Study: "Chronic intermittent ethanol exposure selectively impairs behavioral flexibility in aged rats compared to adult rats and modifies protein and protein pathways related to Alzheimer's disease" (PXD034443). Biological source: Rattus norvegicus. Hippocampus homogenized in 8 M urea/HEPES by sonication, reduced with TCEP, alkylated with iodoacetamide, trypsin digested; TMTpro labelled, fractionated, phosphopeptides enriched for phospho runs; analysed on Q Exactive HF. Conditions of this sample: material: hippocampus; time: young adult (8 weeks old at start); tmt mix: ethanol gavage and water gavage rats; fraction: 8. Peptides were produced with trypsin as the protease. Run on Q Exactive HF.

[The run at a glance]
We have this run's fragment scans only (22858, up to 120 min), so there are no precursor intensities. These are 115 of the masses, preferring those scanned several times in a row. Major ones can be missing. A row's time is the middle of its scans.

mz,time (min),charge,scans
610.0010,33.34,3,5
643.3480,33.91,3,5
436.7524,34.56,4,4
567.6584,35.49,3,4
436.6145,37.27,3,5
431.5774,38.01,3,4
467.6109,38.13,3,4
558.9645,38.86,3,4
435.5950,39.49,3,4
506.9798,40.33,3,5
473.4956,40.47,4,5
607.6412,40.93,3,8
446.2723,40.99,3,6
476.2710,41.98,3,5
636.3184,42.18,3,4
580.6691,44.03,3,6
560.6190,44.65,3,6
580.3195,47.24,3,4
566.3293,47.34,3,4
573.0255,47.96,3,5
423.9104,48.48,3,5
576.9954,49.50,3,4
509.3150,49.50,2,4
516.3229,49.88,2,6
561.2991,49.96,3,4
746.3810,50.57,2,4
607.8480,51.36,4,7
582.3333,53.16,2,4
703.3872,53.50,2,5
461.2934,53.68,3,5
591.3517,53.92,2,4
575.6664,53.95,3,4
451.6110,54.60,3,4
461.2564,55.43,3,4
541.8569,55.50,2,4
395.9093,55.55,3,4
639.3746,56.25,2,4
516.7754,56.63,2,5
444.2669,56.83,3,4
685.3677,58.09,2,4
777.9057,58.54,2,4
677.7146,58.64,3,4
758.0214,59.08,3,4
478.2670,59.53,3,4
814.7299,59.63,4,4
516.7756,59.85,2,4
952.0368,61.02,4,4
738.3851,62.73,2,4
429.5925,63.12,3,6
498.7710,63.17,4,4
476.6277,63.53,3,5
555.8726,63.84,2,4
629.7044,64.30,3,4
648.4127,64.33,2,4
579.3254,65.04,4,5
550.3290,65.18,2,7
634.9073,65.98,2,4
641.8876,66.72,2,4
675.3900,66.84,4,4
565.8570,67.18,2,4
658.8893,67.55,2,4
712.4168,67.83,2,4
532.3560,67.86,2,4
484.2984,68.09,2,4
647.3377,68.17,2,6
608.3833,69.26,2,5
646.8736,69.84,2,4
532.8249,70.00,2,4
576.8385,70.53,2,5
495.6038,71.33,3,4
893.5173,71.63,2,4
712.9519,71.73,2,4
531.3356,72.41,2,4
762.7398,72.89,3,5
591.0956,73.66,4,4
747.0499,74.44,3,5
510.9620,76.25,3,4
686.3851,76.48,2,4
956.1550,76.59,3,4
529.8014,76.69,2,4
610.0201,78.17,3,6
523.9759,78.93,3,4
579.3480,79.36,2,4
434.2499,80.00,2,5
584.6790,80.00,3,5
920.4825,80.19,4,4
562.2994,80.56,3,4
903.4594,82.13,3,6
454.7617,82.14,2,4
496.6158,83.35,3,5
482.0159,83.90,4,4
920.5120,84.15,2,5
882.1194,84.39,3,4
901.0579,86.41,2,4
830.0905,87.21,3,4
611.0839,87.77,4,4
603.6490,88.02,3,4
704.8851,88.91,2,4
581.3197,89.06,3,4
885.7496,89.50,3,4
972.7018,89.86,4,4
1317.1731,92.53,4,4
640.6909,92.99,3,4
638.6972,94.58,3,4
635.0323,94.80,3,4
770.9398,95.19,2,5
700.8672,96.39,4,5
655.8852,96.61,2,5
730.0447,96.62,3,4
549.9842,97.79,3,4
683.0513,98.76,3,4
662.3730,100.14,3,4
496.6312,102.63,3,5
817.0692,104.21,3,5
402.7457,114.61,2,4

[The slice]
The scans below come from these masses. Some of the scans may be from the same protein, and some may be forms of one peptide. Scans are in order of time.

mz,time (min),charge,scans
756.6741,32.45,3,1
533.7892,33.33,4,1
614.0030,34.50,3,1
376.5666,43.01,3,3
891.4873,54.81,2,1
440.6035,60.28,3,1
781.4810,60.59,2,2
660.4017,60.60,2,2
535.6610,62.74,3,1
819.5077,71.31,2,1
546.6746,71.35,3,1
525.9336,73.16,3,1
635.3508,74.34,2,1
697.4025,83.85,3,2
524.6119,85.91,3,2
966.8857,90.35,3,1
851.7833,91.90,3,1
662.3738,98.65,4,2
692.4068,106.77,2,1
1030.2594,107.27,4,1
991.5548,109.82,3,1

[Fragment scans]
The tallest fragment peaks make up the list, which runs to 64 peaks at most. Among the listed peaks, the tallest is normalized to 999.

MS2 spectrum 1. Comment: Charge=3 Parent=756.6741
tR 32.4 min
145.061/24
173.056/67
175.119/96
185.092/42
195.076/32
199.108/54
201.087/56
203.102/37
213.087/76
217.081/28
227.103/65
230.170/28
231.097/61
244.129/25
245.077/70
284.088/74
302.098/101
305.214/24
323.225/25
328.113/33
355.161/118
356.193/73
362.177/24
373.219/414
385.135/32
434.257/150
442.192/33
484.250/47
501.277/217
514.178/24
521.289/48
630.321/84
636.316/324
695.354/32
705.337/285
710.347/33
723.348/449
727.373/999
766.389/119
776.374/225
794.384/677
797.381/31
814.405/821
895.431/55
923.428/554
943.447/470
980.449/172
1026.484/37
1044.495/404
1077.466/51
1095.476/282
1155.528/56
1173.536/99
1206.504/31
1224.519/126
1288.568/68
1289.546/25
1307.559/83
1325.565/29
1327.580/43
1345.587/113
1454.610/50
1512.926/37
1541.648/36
Annotated peaks:
* 175.119 = y1 +R
* 373.219 = y3 +PT
* 501.277 = y4 +Q
* 630.321 = y5 +E
* 727.373 = y6 +P
* 814.405 = y7 +S
* 943.447 = y8 +E
* 1044.495 = y9 +T
* 1173.536 = y10 +E
* 1288.568 = y11 +D
* 1345.587 = y12 +G
* 434.257 = b1 +[TMTpro]-E
* 521.289 = b2 +S
* 636.316 = b3 +D
* 723.348 = b4 +S
* 794.384 = b5 +A
* 923.428 = b6 +E
* 980.449 = b7 +G
* 1095.476 = b8 +D
* 1224.519 = b9 +E
* 1325.565 = b10 +T
* 1454.610 = b11 +E
* 1541.648 = b12 +S
* 356.193 = y3-NH3
* 484.250 = y4-NH3
* 710.347 = y6-NH3
* 797.381 = y7-NH3
* 1026.484 = y9-H2O
* 1155.528 = y10-H2O
* 1327.580 = y12-H2O
* 705.337 = b4-H2O
* 776.374 = b5-H2O
* 1077.466 = b8-H2O
* 1206.504 = b9-H2O
* 1307.559 = b10-H2O
* 695.354 = a4
* 766.389 = a5
* 895.431 = a6
* 145.061 = int GD-CO
* 173.056 = int GD
* 185.092 = int SP
* 199.108 = int PT
* 201.087 = int AE
* 203.102 = int ET-CO
* 213.087 = int ET-H2O
* 217.081 = int ES
* 227.103 = int PE
* 231.097 = int ET
* 245.077 = int DE
* 284.088 = int EGD-H2O
* 302.098 = int EGD
* 355.161 = int PEQ
* 442.192 = int SPEQ
* 305.214 = intact tag
Best hit: [TMTpro]-ESDSAEGDETESPEQPTR (prob. 0.99)

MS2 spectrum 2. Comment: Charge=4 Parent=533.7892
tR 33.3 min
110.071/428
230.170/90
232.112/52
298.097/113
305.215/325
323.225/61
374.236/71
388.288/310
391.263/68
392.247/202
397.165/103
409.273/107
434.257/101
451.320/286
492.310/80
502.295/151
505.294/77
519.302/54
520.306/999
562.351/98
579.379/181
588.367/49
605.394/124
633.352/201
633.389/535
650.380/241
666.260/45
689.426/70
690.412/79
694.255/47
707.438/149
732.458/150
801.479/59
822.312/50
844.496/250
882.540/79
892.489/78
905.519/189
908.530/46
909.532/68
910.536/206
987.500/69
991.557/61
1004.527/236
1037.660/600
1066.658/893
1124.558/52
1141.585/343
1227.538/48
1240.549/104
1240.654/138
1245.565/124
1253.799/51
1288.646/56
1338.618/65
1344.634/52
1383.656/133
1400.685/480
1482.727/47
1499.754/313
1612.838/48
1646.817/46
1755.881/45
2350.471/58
Annotated peaks:
* 451.320 = y1 +K[TMTpro]
* 579.379 = y2 +Q
* 707.438 = y3 +Q
* 844.496 = y4 +H
* 1004.527 = y5 +C[Carbamidomethyl]
* 1141.585 = y6 +H
* 1240.654 = y7 +V
* 1400.685 = y8 +C[Carbamidomethyl]
* 1499.754 = y9 +V
* 1612.838 = y10 +I
* 392.247 = b1 +[TMTpro]-S
* 520.306 = b2 +Q
* 633.389 = b3 +I
* 732.458 = b4 +V
* 892.489 = b5 +C[Carbamidomethyl]
* 991.557 = b6 +V
* 1288.646 = b8 +HC[Carbamidomethyl]
* 562.351 = y2-NH3
* 689.426 = y3-H2O
* 690.412 = y3-NH3
* 987.500 = y5-NH3
* 1124.558 = y6-NH3
* 1383.656 = y8-NH3
* 1482.727 = y9-NH3
* 502.295 = b2-H2O
* 492.310 = a2
* 605.394 = a3
* 298.097 = int HC[Carbamidomethyl]
* 397.165 = int C[Carbamidomethyl]VH
* 110.071 = imm H
* 305.215 = intact tag
Best hit: [TMTpro]-SQIVC[Carbamidomethyl]VHC[Carbamidomethyl]HQQK[TMTpro] (prob. 0.99)

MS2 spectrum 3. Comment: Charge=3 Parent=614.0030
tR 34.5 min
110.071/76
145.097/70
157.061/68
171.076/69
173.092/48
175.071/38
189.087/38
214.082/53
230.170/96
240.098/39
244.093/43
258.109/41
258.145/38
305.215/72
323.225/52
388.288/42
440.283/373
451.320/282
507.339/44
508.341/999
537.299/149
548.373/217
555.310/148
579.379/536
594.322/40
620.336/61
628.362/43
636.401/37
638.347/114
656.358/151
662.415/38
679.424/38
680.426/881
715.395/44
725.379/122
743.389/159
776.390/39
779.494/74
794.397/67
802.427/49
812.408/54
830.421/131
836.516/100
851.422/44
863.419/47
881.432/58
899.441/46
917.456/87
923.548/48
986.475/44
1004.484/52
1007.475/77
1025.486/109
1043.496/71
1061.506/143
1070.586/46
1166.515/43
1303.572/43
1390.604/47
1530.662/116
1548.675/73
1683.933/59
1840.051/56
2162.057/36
Annotated peaks:
* 451.320 = y1 +K[TMTpro]
* 508.341 = y2 +G
* 579.379 = y3 +A
* 680.426 = y4 +T
* 779.494 = y5 +V
* 836.516 = y6 +G
* 923.548 = y7 +S
* 555.310 = b2 +[TMTpro]-YS
* 656.358 = b3 +T
* 743.389 = b4 +S
* 830.421 = b5 +S
* 917.456 = b6 +S
* 1004.484 = b7 +S
* 1061.506 = b8 +G
* 662.415 = y4-H2O
* 537.299 = b2-H2O
* 638.347 = b3-H2O
* 725.379 = b4-H2O
* 812.408 = b5-H2O
* 899.441 = b6-H2O
* 986.475 = b7-H2O
* 1043.496 = b8-H2O
* 440.283 = a1
* 628.362 = a3
* 715.395 = a4
* 802.427 = a5
* 145.097 = int TA-CO
* 157.061 = int SS-H2O
* 171.076 = int ST-H2O
* 173.092 = int TA
* 175.071 = int SS
* 189.087 = int ST
* 258.145 = int GVT
* 305.215 = intact tag
Best hit: [TMTpro]-YSTSSSSGVTAGK[TMTpro] (prob. 0.99)

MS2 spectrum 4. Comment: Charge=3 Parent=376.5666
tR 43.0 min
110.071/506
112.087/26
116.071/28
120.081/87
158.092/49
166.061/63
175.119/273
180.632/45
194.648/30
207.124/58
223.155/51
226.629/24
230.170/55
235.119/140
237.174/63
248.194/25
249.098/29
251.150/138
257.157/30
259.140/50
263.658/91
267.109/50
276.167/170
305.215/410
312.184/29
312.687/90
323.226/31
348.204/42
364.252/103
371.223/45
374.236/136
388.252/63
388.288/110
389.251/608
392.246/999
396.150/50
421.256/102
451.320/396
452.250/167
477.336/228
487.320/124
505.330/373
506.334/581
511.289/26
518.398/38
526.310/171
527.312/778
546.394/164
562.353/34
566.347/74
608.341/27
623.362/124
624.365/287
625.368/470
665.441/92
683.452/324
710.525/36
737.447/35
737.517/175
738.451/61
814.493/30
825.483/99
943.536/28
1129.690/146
Annotated peaks:
* 175.119 = y1 +R
* 276.167 = y2 +T
* 623.362 = y5 +HIP
* 312.184 = y5^2
* 392.246 = b1 +[TMTpro]-S
* 505.330 = b2 +L
* 158.092 = y1-NH3
* 259.140 = y2-NH3
* 487.320 = b2-H2O
* 364.252 = a1
* 477.336 = a2
* 348.204 = int HIP
* 110.071 = imm H
* 112.087 = imm R-NH3
* 305.215 = intact tag
Best hit: [TMTpro]-SLHIPTR (prob. 0.85); or another sequence or form (prob. 0.15)

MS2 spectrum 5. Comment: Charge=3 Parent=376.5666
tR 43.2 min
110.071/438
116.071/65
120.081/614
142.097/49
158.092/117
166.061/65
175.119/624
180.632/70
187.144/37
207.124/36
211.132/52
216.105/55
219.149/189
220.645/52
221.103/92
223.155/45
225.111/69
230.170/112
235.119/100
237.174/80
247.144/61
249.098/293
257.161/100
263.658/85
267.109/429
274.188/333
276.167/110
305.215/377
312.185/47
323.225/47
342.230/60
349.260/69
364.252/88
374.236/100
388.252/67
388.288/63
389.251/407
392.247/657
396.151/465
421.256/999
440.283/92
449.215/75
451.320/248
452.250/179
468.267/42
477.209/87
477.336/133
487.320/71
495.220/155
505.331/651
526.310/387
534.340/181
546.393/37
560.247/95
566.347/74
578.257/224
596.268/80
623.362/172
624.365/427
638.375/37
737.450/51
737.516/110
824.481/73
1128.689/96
The same precursor as scan 4 and at about the same time. The peaks in common include scan 4's b1, b2, y1, y2, y5 and y5^2.
Annotated peaks:
* 175.119 = y1 +R
* 276.167 = y2 +T
* 623.362 = y5 +HIP
* 312.185 = y5^2
* 392.247 = b1 +[TMTpro]-S
* 505.331 = b2 +L
* 158.092 = y1-NH3
* 487.320 = b2-H2O
* 364.252 = a1
* 477.336 = a2
* 110.071 = imm H
* 305.215 = intact tag
Best hit: [TMTpro]-SLHIPTR (prob. 0.85); or another sequence or form (prob. 0.15)

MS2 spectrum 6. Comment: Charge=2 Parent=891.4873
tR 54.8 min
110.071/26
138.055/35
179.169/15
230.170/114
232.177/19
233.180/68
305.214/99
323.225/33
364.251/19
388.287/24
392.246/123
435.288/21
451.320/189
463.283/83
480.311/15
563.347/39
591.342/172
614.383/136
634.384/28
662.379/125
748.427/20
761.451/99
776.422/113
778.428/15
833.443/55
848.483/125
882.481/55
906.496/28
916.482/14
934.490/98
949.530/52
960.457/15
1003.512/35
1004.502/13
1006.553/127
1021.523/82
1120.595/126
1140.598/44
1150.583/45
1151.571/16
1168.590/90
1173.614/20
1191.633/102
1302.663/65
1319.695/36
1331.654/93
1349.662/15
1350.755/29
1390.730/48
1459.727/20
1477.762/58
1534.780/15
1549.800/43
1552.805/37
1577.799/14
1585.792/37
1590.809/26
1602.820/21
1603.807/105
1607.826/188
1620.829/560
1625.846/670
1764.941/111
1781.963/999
Annotated peaks:
* 451.320 = y1 +K[TMTpro]
* 614.383 = y2 +Y
* 761.451 = y3 +F
* 848.483 = y4 +S
* 949.530 = y5 +T
* 1006.553 = y6 +G
* 1120.595 = y7 +N
* 1191.633 = y8 +A
* 1319.695 = y9 +Q
* 1390.730 = y10 +A
* 392.246 = b1 +[TMTpro]-S
* 463.283 = b2 +A
* 591.342 = b3 +Q
* 662.379 = b4 +A
* 776.422 = b5 +N
* 833.443 = b6 +G
* 934.490 = b7 +T
* 1021.523 = b8 +S
* 1168.590 = b9 +F
* 1331.654 = b10 +Y
* 1173.614 = y8-H2O
* 1302.663 = y9-NH3
* 916.482 = b7-H2O
* 1003.512 = b8-H2O
* 1004.502 = b8-NH3
* 1150.583 = b9-H2O
* 1151.571 = b9-NH3
* 364.251 = a1
* 435.288 = a2
* 563.347 = a3
* 634.384 = a4
* 748.427 = a5
* 906.496 = a7
* 1140.598 = a9
* 882.481 = parent-H2O^2
* 1781.963 = parent
* 305.214 = intact tag
Best hit: [TMTpro]-SAQANGTSFYK[TMTpro] (prob. 0.99)

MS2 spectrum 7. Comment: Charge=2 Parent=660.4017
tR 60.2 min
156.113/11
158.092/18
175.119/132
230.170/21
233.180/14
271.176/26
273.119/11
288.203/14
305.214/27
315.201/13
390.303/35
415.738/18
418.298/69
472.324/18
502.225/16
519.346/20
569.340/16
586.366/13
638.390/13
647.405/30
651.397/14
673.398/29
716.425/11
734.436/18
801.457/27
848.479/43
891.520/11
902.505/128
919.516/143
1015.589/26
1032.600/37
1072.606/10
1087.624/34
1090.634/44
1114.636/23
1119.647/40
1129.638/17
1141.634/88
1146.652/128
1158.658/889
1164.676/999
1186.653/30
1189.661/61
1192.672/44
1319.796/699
Annotated peaks:
* 175.119 = y1 +R
* 288.203 = y2 +L
* 472.324 = y4 +AI
* 586.366 = y5 +N
* 673.398 = y6 +S
* 801.457 = y7 +Q
* 902.505 = y8 +T
* 418.298 = b1 +[TMTpro]-I
* 519.346 = b2 +T
* 647.405 = b3 +Q
* 734.436 = b4 +S
* 848.479 = b5 +N
* 919.516 = b6 +A
* 1032.600 = b7 +I
* 158.092 = y1-NH3
* 271.176 = y2-NH3
* 569.340 = y5-NH3
* 716.425 = b4-H2O
* 390.303 = a1
* 891.520 = a6
* 651.397 = parent-H2O^2
* 1319.796 = parent
* 273.119 = int SNA
* 305.214 = intact tag
Best hit: [TMTpro]-ITQSNAILR (prob. 0.99)

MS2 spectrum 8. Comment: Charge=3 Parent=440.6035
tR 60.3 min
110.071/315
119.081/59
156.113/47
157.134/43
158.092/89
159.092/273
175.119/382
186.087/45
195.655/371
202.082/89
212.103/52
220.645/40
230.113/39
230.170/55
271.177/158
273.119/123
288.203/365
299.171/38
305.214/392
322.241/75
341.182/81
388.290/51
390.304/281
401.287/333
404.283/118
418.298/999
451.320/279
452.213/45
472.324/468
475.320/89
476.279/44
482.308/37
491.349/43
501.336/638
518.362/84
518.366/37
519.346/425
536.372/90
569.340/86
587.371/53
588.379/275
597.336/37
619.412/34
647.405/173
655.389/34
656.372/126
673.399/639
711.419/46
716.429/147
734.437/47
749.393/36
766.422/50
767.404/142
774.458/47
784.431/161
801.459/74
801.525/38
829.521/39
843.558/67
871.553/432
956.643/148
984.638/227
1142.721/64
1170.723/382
Same neutral mass as scan 7, at another charge and at about the same time. Recurring here: scan 7's b2, b3, b4, y1, y2, y4, y6 and y7.
Annotated peaks:
* 175.119 = y1 +R
* 288.203 = y2 +L
* 401.287 = y3 +I
* 472.324 = y4 +A
* 673.399 = y6 +SN
* 801.459 = y7 +Q
* 418.298 = b1 +[TMTpro]-I
* 519.346 = b2 +T
* 647.405 = b3 +Q
* 734.437 = b4 +S
* 158.092 = y1-NH3
* 271.177 = y2-NH3
* 569.340 = y5-NH3
* 655.389 = y6-H2O
* 656.372 = y6-NH3
* 784.431 = y7-NH3
* 501.336 = b2-H2O
* 716.429 = b4-H2O
* 390.304 = a1
* 491.349 = a2
* 619.412 = a3
* 186.087 = int NA
* 202.082 = int SN
* 212.103 = int TQ-H2O
* 230.113 = int TQ
* 273.119 = int SNA
* 299.171 = int NAI
* 305.214 = intact tag
Best hit: [TMTpro]-ITQSNAILR (prob. 0.99)

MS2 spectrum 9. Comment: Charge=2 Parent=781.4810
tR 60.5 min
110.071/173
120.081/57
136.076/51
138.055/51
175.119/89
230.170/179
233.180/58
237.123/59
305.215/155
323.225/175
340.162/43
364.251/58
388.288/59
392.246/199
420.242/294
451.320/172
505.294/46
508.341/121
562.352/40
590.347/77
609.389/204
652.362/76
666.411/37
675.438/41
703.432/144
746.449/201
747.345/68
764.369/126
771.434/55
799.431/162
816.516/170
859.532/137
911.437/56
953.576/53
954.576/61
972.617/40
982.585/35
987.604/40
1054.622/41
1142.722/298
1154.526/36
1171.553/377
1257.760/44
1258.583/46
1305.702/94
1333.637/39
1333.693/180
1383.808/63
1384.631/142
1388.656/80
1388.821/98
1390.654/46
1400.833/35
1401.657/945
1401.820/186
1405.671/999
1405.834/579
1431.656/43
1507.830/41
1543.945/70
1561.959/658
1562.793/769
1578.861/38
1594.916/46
Annotated peaks:
* 451.320 = y1 +K[TMTpro]
* 508.341 = y2 +G
* 609.389 = y3 +T
* 746.449 = y4 +H
* 859.532 = y5 +L
* 972.617 = y6 +I
* 1142.722 = y8 +GL
* 420.242 = b1 +[TMTpro]-N[Deamidated]
* 590.347 = b3 +GL
* 703.432 = b4 +I
* 816.516 = b5 +L
* 953.576 = b6 +H
* 1054.622 = b7 +T
* 392.246 = a1
* 562.352 = a3
* 675.438 = a4
* 1561.959 = parent
* 110.071 = imm H
* 305.215 = intact tag
* 954.576 = b6 M+1
Best hit: [TMTpro]-N[Deamidated]GLILHTGK[TMTpro] (prob. 0.99)

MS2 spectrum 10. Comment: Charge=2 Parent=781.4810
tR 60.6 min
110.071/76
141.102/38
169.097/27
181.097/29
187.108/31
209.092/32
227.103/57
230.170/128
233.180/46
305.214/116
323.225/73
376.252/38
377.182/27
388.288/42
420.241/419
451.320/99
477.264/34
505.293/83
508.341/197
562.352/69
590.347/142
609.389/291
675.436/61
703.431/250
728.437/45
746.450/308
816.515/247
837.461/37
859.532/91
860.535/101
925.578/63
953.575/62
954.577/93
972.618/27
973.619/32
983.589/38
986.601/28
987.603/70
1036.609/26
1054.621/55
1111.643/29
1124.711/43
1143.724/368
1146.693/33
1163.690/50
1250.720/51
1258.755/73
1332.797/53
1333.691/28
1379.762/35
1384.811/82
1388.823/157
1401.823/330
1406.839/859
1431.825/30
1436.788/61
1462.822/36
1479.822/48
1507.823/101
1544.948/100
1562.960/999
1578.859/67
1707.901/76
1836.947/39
Same precursor as scan 9 and at about the same time. Shared peaks include that scan's b6, b7, y1, y2, y3, y4, y5 and y6.
Annotated peaks:
* 451.320 = y1 +K[TMTpro]
* 508.341 = y2 +G
* 609.389 = y3 +T
* 746.450 = y4 +H
* 859.532 = y5 +L
* 972.618 = y6 +I
* 420.241 = b1 +[TMTpro]-N[Deamidated]
* 477.264 = b2 +G
* 590.347 = b3 +L
* 703.431 = b4 +I
* 816.515 = b5 +L
* 953.575 = b6 +H
* 1054.621 = b7 +T
* 1111.643 = b8 +G
* 728.437 = y4-H2O
* 1124.711 = y8-H2O
* 1036.609 = b7-H2O
* 562.352 = a3
* 675.436 = a4
* 925.578 = a6
* 110.071 = imm H
* 305.214 = intact tag
* 973.619 = y6 M+1
Best hit: [TMTpro]-N[Deamidated]GLILHTGK[TMTpro] (prob. 0.99)

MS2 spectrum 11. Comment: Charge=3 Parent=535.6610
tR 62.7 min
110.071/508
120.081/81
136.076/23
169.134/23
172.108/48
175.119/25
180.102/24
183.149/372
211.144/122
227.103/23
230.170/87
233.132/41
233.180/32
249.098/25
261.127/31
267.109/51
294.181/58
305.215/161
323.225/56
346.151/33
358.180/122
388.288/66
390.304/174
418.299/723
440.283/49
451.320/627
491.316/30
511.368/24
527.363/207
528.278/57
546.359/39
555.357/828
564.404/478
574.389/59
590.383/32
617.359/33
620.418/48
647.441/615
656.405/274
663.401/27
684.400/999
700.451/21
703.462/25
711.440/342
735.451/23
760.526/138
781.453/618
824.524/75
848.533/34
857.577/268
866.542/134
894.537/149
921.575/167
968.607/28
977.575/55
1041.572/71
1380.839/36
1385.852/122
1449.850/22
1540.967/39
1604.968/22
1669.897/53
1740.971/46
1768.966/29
Annotated peaks:
* 451.320 = y1 +K[TMTpro]
* 564.404 = y2 +L
* 711.440 = y3 +M[Oxidation]
* 824.524 = y4 +I
* 921.575 = y5 +P
* 418.299 = b1 +[TMTpro]-I
* 555.357 = b2 +H
* 684.400 = b3 +E
* 781.453 = b4 +P
* 894.537 = b5 +I
* 1041.572 = b6 +M[Oxidation]
* 647.441 = y3-CH4SO
* 760.526 = y4-CH4SO
* 857.577 = y5-CH4SO
* 977.575 = b6-CH4SO
* 390.304 = a1
* 527.363 = a2
* 656.405 = a3
* 866.542 = a5
* 1604.968 = parent
* 183.149 = int PI-CO
* 211.144 = int PI
* 227.103 = int EP
* 233.132 = int IM[Oxidation]-CO
* 249.098 = int HE-H2O
* 261.127 = int IM[Oxidation]
* 267.109 = int HE
* 358.180 = int PIM[Oxidation]
* 110.071 = imm H
* 305.215 = intact tag
Best hit: [TMTpro]-IHEPIM[Oxidation]LK[TMTpro] (prob. 0.99)

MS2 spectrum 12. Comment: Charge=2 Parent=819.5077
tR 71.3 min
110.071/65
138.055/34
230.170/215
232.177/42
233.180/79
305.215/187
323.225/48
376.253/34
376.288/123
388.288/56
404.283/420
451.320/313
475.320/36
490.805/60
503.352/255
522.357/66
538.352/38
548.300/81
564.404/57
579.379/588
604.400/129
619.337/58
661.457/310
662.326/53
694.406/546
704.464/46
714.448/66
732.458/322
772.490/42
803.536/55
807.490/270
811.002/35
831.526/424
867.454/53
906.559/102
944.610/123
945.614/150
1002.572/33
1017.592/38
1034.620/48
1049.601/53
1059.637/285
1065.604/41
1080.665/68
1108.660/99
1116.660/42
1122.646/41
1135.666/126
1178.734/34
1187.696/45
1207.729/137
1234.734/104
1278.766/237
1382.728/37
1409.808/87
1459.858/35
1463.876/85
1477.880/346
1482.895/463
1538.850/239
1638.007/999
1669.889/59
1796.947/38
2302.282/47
Annotated peaks:
* 451.320 = y1 +K[TMTpro]
* 522.357 = y2 +A
* 579.379 = y3 +G
* 694.406 = y4 +N[Deamidated]
* 807.490 = y5 +I
* 906.559 = y6 +V
* 1034.620 = y7 +Q
* 1135.666 = y8 +T
* 1234.734 = y9 +V
* 404.283 = b1 +[TMTpro]-V
* 503.352 = b2 +V
* 604.400 = b3 +T
* 732.458 = b4 +Q
* 831.526 = b5 +V
* 944.610 = b6 +I
* 1059.637 = b7 +N[Deamidated]
* 1116.660 = b8 +G
* 1187.696 = b9 +A
* 1017.592 = y7-NH3
* 714.448 = b4-H2O
* 376.288 = a1
* 704.464 = a4
* 803.536 = a5
* 811.002 = parent-NH3^2
* 1638.007 = parent
* 305.215 = intact tag
Best hit: [TMTpro]-VVTQVIN[Deamidated]GAK[TMTpro] (prob. 0.99)

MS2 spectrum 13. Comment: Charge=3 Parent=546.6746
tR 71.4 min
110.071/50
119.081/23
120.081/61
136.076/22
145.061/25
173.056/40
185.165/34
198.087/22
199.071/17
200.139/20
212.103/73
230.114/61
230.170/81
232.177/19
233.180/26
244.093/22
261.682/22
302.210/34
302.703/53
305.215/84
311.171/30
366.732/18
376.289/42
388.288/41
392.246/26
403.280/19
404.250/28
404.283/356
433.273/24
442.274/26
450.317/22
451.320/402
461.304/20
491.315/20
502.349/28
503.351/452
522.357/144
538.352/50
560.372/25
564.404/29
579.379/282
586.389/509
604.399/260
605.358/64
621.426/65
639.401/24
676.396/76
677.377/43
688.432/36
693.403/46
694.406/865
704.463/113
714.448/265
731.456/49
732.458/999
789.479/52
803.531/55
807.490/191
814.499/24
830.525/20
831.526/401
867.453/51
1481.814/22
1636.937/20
Same neutral mass as scan 12, in a different charge state and at about the same time. The peaks in common include scan 12's b3, b4, b5, y1, y2, y3, y4 and y5.
Annotated peaks:
* 451.320 = y1 +K[TMTpro]
* 522.357 = y2 +A
* 261.682 = y2^2
* 579.379 = y3 +G
* 694.406 = y4 +N[Deamidated]
* 807.490 = y5 +I
* 404.250 = y5^2
* 404.283 = b1 +[TMTpro]-V
* 503.351 = b2 +V
* 604.399 = b3 +T
* 732.458 = b4 +Q
* 831.526 = b5 +V
* 676.396 = y4-H2O
* 677.377 = y4-NH3
* 586.389 = b3-H2O
* 714.448 = b4-H2O
* 814.499 = b5-NH3
* 376.289 = a1
* 704.463 = a4
* 803.531 = a5
* 145.061 = int N[Deamidated]G-CO
* 173.056 = int N[Deamidated]G
* 212.103 = int TQ-H2O
* 230.114 = int TQ
* 244.093 = int N[Deamidated]GA
* 305.215 = intact tag
Best hit: [TMTpro]-VVTQVIN[Deamidated]GAK[TMTpro] (prob. 0.99)

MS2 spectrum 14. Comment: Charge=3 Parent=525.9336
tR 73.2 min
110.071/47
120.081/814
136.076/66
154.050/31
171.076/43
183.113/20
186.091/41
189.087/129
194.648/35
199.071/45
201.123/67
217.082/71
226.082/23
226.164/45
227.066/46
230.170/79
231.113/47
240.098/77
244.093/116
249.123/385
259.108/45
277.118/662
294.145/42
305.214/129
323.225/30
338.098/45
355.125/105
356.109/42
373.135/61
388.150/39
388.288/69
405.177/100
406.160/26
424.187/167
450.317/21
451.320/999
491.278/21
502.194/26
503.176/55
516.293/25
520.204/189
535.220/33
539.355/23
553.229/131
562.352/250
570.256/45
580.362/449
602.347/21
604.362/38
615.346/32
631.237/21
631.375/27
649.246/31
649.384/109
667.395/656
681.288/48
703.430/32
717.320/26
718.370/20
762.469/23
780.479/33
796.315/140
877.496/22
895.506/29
Annotated peaks:
* 451.320 = y1 +K[TMTpro]
* 226.164 = y1^2
* 580.362 = y2 +E
* 667.395 = y3 +S
* 780.479 = y4 +L
* 895.506 = y5 +D
* 277.118 = b2 +FE
* 424.187 = b3 +F
* 553.229 = b4 +E
* 681.288 = b5 +Q
* 796.315 = b6 +D
* 562.352 = y2-H2O
* 649.384 = y3-H2O
* 762.469 = y4-H2O
* 877.496 = y5-H2O
* 259.108 = b2-H2O
* 535.220 = b4-H2O
* 249.123 = a2
* 183.113 = int LS-H2O
* 189.087 = int SE-CO
* 199.071 = int SE-H2O
* 201.123 = int LS
* 217.082 = int SE
* 244.093 = int QD
* 355.125 = int EQD-H2O
* 373.135 = int EQD
* 388.150 = int EFE-H2O
* 405.177 = int FEQ
* 406.160 = int EFE
* 520.204 = int FEQD
* 120.081 = imm F
* 305.214 = intact tag
Best hit: FEFEQDLSEK[TMTpro] (prob. 0.99)

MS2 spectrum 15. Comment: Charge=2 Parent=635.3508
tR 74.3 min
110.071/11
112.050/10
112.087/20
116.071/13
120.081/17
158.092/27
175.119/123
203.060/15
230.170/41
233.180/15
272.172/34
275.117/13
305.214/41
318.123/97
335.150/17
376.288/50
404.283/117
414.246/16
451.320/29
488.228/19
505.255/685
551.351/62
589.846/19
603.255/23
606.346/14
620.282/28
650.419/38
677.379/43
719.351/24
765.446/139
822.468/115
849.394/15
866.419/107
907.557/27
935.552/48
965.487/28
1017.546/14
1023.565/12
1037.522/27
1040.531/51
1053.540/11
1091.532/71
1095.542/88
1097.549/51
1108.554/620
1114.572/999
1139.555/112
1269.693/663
Annotated peaks:
* 175.119 = y1 +R
* 335.150 = y2 +C[Carbamidomethyl]
* 505.255 = y4 +GL
* 620.282 = y5 +D
* 719.351 = y6 +V
* 866.419 = y7 +F
* 404.283 = b1 +[TMTpro]-V
* 551.351 = b2 +F
* 650.419 = b3 +V
* 765.446 = b4 +D
* 822.468 = b5 +G
* 935.552 = b6 +L
* 158.092 = y1-NH3
* 318.123 = y2-NH3
* 488.228 = y4-NH3
* 603.255 = y5-NH3
* 849.394 = y7-NH3
* 376.288 = a1
* 907.557 = a6
* 1269.693 = parent
* 112.087 = imm R-NH3
* 120.081 = imm F
* 305.214 = intact tag
Best hit: [TMTpro]-VFVDGLC[Carbamidomethyl]R (prob. 0.99)

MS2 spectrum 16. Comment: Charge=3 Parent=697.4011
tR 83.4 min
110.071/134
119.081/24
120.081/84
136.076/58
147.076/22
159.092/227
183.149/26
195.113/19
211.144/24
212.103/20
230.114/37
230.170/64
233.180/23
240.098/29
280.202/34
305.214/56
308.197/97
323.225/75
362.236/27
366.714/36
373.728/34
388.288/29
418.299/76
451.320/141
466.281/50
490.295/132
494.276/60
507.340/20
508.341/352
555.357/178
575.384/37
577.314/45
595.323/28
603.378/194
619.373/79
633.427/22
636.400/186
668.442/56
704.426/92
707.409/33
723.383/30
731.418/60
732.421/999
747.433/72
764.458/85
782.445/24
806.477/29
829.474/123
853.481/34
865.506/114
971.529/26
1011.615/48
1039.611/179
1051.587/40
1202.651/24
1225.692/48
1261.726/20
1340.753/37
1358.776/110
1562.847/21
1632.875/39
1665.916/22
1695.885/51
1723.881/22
Annotated peaks:
* 451.320 = y1 +K[TMTpro]
* 508.341 = y2 +G
* 636.400 = y3 +Q
* 764.458 = y4 +Q
* 865.506 = y5 +T
* 1051.587 = y6 +W
* 1261.726 = y8 +PL
* 1358.776 = y9 +P
* 362.236 = b1 +[TMTpro]-G
* 490.295 = b2 +Q
* 603.378 = b3 +L
* 732.421 = b4 +E
* 829.474 = b5 +P
* 1039.611 = b7 +PL
* 1225.692 = b8 +W
* 619.373 = y3-NH3
* 747.433 = y4-NH3
* 1340.753 = y9-H2O
* 575.384 = a3
* 704.426 = a4
* 1011.615 = a7
* 183.149 = int PL-CO
* 195.113 = int PP
* 211.144 = int PL
* 212.103 = int TQ-H2O
* 230.114 = int TQ
* 308.197 = int PPL
* 494.276 = int PPLW
* 595.323 = int PPLWT
* 723.383 = int PPLWTQ
* 159.092 = imm W
* 305.214 = intact tag
Best hit: [TMTpro]-GQLEPPLWTQQGK[TMTpro] (prob. 0.99)

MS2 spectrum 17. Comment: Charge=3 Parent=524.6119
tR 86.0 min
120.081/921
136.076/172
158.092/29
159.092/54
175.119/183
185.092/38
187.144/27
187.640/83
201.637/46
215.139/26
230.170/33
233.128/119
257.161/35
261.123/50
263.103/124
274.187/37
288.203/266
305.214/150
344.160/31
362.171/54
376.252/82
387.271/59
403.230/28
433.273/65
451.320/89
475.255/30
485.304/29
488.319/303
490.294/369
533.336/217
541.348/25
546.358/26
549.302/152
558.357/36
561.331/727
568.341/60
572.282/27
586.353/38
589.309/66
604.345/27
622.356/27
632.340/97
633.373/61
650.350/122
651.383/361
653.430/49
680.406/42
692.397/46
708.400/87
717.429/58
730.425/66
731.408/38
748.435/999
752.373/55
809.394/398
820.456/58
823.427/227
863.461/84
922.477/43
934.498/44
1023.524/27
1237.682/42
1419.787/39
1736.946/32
Annotated peaks:
* 175.119 = y1 +R
* 288.203 = y2 +I
* 403.230 = y3 +D
* 589.309 = y4 +W
* 752.373 = y5 +Y
* 809.394 = y6 +G
* 922.477 = y7 +L
* 1023.524 = y8 +T
* 549.302 = b2 +[TMTpro]-PM[Oxidation]
* 650.350 = b3 +T
* 820.456 = b5 +LG
* 158.092 = y1-NH3
* 572.282 = y4-NH3
* 485.304 = b2-CH4SO
* 586.353 = b3-CH4SO
* 632.340 = b3-H2O
* 622.356 = a3
* 136.076 = imm Y
* 159.092 = imm W
* 305.214 = intact tag
Best hit: [TMTpro]-PM[Oxidation]TLGYWDIR (prob. 0.99)

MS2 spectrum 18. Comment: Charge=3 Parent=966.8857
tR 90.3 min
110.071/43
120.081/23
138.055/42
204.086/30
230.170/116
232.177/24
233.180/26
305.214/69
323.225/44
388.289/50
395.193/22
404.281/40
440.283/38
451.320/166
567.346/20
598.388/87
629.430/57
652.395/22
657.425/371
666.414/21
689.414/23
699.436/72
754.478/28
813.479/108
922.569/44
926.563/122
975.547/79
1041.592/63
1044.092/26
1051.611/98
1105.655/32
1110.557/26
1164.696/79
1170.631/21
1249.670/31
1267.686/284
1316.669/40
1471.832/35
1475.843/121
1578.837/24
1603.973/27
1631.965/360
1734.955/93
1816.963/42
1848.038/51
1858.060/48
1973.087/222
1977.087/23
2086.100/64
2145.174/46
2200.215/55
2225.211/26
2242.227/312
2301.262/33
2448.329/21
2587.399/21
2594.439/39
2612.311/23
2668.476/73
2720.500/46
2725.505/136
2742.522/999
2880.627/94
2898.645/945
Annotated peaks:
* 451.320 = y1 +K[TMTpro]
* 598.388 = y2 +F
* 699.436 = y3 +T
* 813.479 = y4 +N
* 926.563 = y5 +I
* 1041.592 = y6 +D
* 1170.631 = y7 +E
* 1267.686 = y8 +P
* 1631.965 = b9
* 1858.060 = b11 +PE
* 1973.087 = b12 +D
* 2200.215 = b14 +IN
* 2301.262 = b15 +T
* 2448.329 = b16 +F
* 1249.670 = y8-H2O
* 1603.973 = a9
* 2898.645 = parent
* 395.193 = int PPAE
* 120.081 = imm F
* 305.214 = intact tag
Best hit: [TMTpro]-Q[Ammonia-loss]LK[TMTpro]PPAELYPEDINTFK[TMTpro] (prob. 0.65); or another sequence or form (prob. 0.35)

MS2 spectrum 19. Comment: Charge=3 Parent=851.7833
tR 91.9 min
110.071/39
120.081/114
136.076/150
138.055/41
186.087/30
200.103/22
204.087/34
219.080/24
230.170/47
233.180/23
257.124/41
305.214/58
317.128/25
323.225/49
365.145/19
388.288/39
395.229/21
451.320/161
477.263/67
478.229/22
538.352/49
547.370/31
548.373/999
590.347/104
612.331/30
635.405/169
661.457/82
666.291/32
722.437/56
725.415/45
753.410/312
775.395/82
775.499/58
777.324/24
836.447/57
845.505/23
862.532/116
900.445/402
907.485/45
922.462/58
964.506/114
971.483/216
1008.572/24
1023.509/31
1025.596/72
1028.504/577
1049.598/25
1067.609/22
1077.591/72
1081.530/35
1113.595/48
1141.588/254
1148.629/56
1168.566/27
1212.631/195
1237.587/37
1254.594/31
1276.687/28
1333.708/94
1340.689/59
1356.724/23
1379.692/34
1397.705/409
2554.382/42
Annotated peaks:
* 451.320 = y1 +K[TMTpro]
* 548.373 = y2 +P
* 661.457 = y3 +L
* 775.499 = y4 +N
* 862.532 = y5 +S
* 1025.596 = y6 +Y
* 477.263 = b2 +[TMTpro]-GD
* 590.347 = b3 +L
* 753.410 = b4 +Y
* 900.445 = b5 +M[Oxidation]
* 971.483 = b6 +A
* 1028.504 = b7 +G
* 1141.588 = b8 +L
* 1212.631 = b9 +A
* 1340.689 = b10 +Q
* 1397.705 = b11 +G
* 845.505 = y5-NH3
* 1008.572 = y6-NH3
* 836.447 = b5-CH4SO
* 907.485 = b6-CH4SO
* 964.506 = b7-CH4SO
* 1077.591 = b8-CH4SO
* 1148.629 = b9-CH4SO
* 1276.687 = b10-CH4SO
* 1333.708 = b11-CH4SO
* 1379.692 = b11-H2O
* 725.415 = a4
* 1113.595 = a8
* 186.087 = int QG
* 200.103 = int AQ
* 219.080 = int M[Oxidation]A
* 257.124 = int AQG
* 317.128 = int QGM
* 365.145 = int YSN
* 478.229 = int YSNL
* 136.076 = imm Y
* 305.214 = intact tag
Best hit: [TMTpro]-GDLYM[Oxidation]AGLAQGMYSNLPK[TMTpro] (prob. 0.99)

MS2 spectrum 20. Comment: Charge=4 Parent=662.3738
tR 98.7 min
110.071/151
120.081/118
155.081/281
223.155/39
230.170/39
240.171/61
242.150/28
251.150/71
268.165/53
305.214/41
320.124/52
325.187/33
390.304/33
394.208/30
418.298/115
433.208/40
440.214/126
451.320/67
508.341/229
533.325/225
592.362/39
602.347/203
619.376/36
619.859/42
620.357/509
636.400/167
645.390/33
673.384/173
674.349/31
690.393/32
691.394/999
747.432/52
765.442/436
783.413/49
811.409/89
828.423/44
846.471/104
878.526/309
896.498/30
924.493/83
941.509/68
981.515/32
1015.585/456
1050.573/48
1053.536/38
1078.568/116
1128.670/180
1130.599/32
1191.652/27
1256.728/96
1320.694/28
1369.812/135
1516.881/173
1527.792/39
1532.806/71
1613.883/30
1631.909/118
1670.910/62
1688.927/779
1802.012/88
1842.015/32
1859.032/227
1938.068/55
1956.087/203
Annotated peaks:
* 451.320 = y1 +K[TMTpro]
* 508.341 = y2 +G
* 636.400 = y3 +Q
* 765.442 = y4 +E
* 878.526 = y5 +I
* 1128.670 = y7 +LH
* 1256.728 = y8 +Q
* 1369.812 = y9 +L
* 1516.881 = y10 +F
* 1688.927 = y12 +GD
* 1802.012 = y13 +L
* 1859.032 = y14 +G
* 1956.087 = y15 +P
* 418.298 = b1 +[TMTpro]-I
* 533.325 = b2 +D
* 620.357 = b3 +S
* 691.394 = b4 +A
* 1130.599 = b9
* 1631.909 = b13
* 619.376 = y3-NH3
* 747.432 = y4-H2O
* 619.859 = y8-H2O^2
* 1670.910 = y12-H2O
* 1842.015 = y14-NH3
* 1938.068 = y15-H2O
* 602.347 = b3-H2O
* 673.384 = b4-H2O
* 1613.883 = b13-H2O
* 390.304 = a1
* 592.362 = a3
* 155.081 = int PG
* 223.155 = int LH-CO
* 242.150 = int LQ
* 251.150 = int LH
* 268.165 = int PGL
* 320.124 = int GDF
* 325.187 = int PGLG
* 433.208 = int LGDF
* 440.214 = int PGLGD
* 110.071 = imm H
* 120.081 = imm F
* 305.214 = intact tag
Best hit: [TMTpro]-IDSAPGLGDFLQLHIEQGK[TMTpro] (prob. 0.99)

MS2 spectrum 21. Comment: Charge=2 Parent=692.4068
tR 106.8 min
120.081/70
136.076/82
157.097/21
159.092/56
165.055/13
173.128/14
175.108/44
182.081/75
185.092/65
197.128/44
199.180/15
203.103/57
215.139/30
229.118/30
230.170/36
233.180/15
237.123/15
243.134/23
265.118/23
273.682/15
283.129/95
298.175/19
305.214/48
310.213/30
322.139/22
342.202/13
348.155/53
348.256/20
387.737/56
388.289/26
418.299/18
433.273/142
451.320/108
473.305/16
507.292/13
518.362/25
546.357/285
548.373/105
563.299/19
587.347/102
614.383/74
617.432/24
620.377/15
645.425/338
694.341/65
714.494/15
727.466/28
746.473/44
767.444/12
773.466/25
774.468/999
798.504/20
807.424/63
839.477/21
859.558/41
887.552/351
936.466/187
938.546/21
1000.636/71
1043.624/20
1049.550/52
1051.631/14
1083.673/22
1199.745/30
Annotated peaks:
* 182.081 = y1 +Y
* 283.129 = y2 +T
* 433.273 = b1 +[TMTpro]-Q
* 546.357 = b2 +I
* 645.425 = b3 +V
* 774.468 = b4 +E
* 887.552 = b5 +I
* 1000.636 = b6 +L
* 265.118 = y2-H2O
* 1083.673 = b7-H2O
* 518.362 = a2
* 617.432 = a3
* 746.473 = a4
* 859.558 = a5
* 175.108 = int TT-CO
* 185.092 = int TT-H2O
* 197.128 = int LT-H2O
* 203.103 = int TT
* 215.139 = int LT
* 229.118 = int VE
* 243.134 = int EI
* 342.202 = int IVE
* 136.076 = imm Y
* 305.214 = intact tag
Best hit: [TMTpro]-QIVEILTTY (prob. 0.99)

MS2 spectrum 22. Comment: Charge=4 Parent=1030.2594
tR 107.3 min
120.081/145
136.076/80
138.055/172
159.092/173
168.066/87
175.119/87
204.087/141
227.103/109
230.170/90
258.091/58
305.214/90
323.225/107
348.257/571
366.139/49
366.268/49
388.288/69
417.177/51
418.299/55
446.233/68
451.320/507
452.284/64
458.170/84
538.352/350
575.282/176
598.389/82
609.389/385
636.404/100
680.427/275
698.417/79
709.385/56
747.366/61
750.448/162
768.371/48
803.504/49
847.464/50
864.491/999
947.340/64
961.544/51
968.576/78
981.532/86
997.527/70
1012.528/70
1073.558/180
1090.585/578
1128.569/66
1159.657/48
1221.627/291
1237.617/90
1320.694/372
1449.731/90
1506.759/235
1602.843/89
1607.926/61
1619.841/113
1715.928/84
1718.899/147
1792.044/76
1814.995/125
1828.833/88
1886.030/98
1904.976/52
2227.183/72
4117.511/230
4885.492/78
Annotated peaks:
* 451.320 = y1 +K[TMTpro]
* 538.352 = y2 +S
* 609.389 = y3 +A
* 680.427 = y4 +A
* 981.532 = y6 +DW
* 1128.569 = y7 +M[Oxidation]
* 1828.833 = y13
* 452.284 = b1 +[TMTpro]-F
* 636.404 = b3 +AL
* 750.448 = b4 +N
* 864.491 = b5 +N
* 961.544 = b6 +P
* 1090.585 = b7 +E
* 1221.627 = b8 +M
* 1320.694 = b9 +V
* 1449.731 = b10 +E
* 1506.759 = b11 +G
* 1619.841 = b12 +L
* 1718.899 = b13 +V
* 847.464 = b5-NH3
* 1073.558 = b7-NH3
* 227.103 = int PE
* 258.091 = int PC[Carbamidomethyl]
* 417.177 = int MVEG
* 458.170 = int PC[Carbamidomethyl]AE
* 120.081 = imm F
* 159.092 = imm W
* 305.214 = intact tag
Best hit: [TMTpro]-FALNNPEMVEGLVLMNVNPC[Carbamidomethyl]AEGWM[Oxidation]DWAASK[TMTpro] (prob. 0.98)

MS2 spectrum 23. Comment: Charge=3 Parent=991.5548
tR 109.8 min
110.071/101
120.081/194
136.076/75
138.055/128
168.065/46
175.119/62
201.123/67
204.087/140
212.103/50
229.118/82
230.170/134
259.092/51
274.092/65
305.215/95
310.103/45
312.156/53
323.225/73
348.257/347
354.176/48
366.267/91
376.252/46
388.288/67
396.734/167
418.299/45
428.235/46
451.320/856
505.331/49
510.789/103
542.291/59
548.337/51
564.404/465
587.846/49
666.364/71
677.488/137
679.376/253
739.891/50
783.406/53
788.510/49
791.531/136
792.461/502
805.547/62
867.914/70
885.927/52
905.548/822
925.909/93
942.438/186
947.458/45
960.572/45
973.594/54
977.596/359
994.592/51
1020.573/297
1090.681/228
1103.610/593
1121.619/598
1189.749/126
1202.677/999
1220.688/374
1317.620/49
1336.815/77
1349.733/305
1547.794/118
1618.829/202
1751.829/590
Annotated peaks:
* 451.320 = y1 +K[TMTpro]
* 564.404 = y2 +L
* 677.488 = y3 +L
* 791.531 = y4 +N
* 977.596 = y6 +AD
* 1090.681 = y7 +L
* 1189.749 = y8 +V
* 1336.815 = y9 +F
* 376.252 = b1 +[TMTpro]-A
* 548.337 = b3 +AT
* 679.376 = b4 +M
* 792.461 = b5 +L
* 905.548 = b6 +L
* 1020.573 = b7 +D
* 1121.619 = b8 +T
* 1220.688 = b9 +V
* 1349.733 = b10 +E
* 960.572 = y6-NH3
* 1103.610 = b8-H2O
* 1202.677 = b9-H2O
* 1547.794 = b12-H2O
* 1618.829 = b13-H2O
* 348.257 = a1
* 201.123 = int TV
* 229.118 = int LD
* 259.092 = int EE
* 120.081 = imm F
* 305.215 = intact tag
Best hit: [TMTpro]-AATMLLDTVEESAFVLADNLLK[TMTpro] (prob. 0.99)

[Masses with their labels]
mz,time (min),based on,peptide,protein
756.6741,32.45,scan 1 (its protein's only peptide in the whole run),[TMTpro]-ESDSAEGDETESPEQPTR,Dennd1a (rests on one peptide)
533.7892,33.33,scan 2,[TMTpro]-SQIVC[Carbamidomethyl]VHC[Carbamidomethyl]HQQK[TMTpro],Sgsm2
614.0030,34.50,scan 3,[TMTpro]-YSTSSSSGVTAGK[TMTpro],Immt
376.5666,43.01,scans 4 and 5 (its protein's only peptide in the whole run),[TMTpro]-SLHIPTR,Usp34 (rests on one peptide)
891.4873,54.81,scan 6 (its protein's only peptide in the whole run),[TMTpro]-SAQANGTSFYK[TMTpro],Slc30a9 (rests on one peptide)
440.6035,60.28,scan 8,[TMTpro]-ITQSNAILR,Gstm7 (or a close relative)
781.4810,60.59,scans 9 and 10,[TMTpro]-N[Deamidated]GLILHTGK[TMTpro],Nrxn3
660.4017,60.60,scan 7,[TMTpro]-ITQSNAILR,Gstm7 (or a close relative)
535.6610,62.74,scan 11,[TMTpro]-IHEPIM[Oxidation]LK[TMTpro],Eif3a
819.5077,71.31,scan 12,[TMTpro]-VVTQVIN[Deamidated]GAK[TMTpro],Nrxn3
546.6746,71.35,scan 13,[TMTpro]-VVTQVIN[Deamidated]GAK[TMTpro],Nrxn3
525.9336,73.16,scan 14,FEFEQDLSEK[TMTpro],Immt
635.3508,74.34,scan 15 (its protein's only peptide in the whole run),[TMTpro]-VFVDGLC[Carbamidomethyl]R,Rcan1 (rests on one peptide)
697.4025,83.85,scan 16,[TMTpro]-GQLEPPLWTQQGK[TMTpro],Sgsm2
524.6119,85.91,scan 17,[TMTpro]-PM[Oxidation]TLGYWDIR,Gstm7 (or a close relative)
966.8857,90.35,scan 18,[TMTpro]-Q[Ammonia-loss]LK[TMTpro]PPAELYPEDINTFK[TMTpro] (uncertain),"Immt, if the peptide is right"
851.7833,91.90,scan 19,[TMTpro]-GDLYM[Oxidation]AGLAQGMYSNLPK[TMTpro],Nrxn3
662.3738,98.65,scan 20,[TMTpro]-IDSAPGLGDFLQLHIEQGK[TMTpro],Nrxn3
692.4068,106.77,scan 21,[TMTpro]-QIVEILTTY,Immt
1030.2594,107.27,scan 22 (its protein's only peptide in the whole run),[TMTpro]-FALNNPEMVEGLVLMNVNPC[Carbamidomethyl]AEGWM[Oxidation]DWAASK[TMTpro],Ndrg1 (rests on one peptide)
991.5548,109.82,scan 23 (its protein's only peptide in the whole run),[TMTpro]-AATMLLDTVEESAFVLADNLLK[TMTpro],Adgrl3 (rests on one peptide)

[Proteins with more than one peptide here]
- Scans 2 and 16: 2 peptides of Small G protein signaling modulator 2 (Sgsm2, A0A0U1RS33). These scans cover residues 323-334 and 375-387 of its 1050 residues.
- Scans 3, 14 and 21: 3 peptides of MICOS complex subunit MIC60 (Immt, A0A140TAG5). These scans cover residues 33-45, 502-511 and 731-739 of its 753 residues. Scan 18 may belong here too.
- Scans 7, 8 and 17: 2 peptides of Glutathione S-transferase Mu 7 (Gstm7, P08009). These scans cover residues 2-11 and 70-78 of its 218 residues. Each could also come from a close relative.
- Scans 9, 10, 12, 13, 19 and 20: 4 peptides of Neurexin-3 (Nrxn3, Q07310). These scans cover residues 297-305, 979-988, 994-1011 and 1138-1156 of its 1578 residues.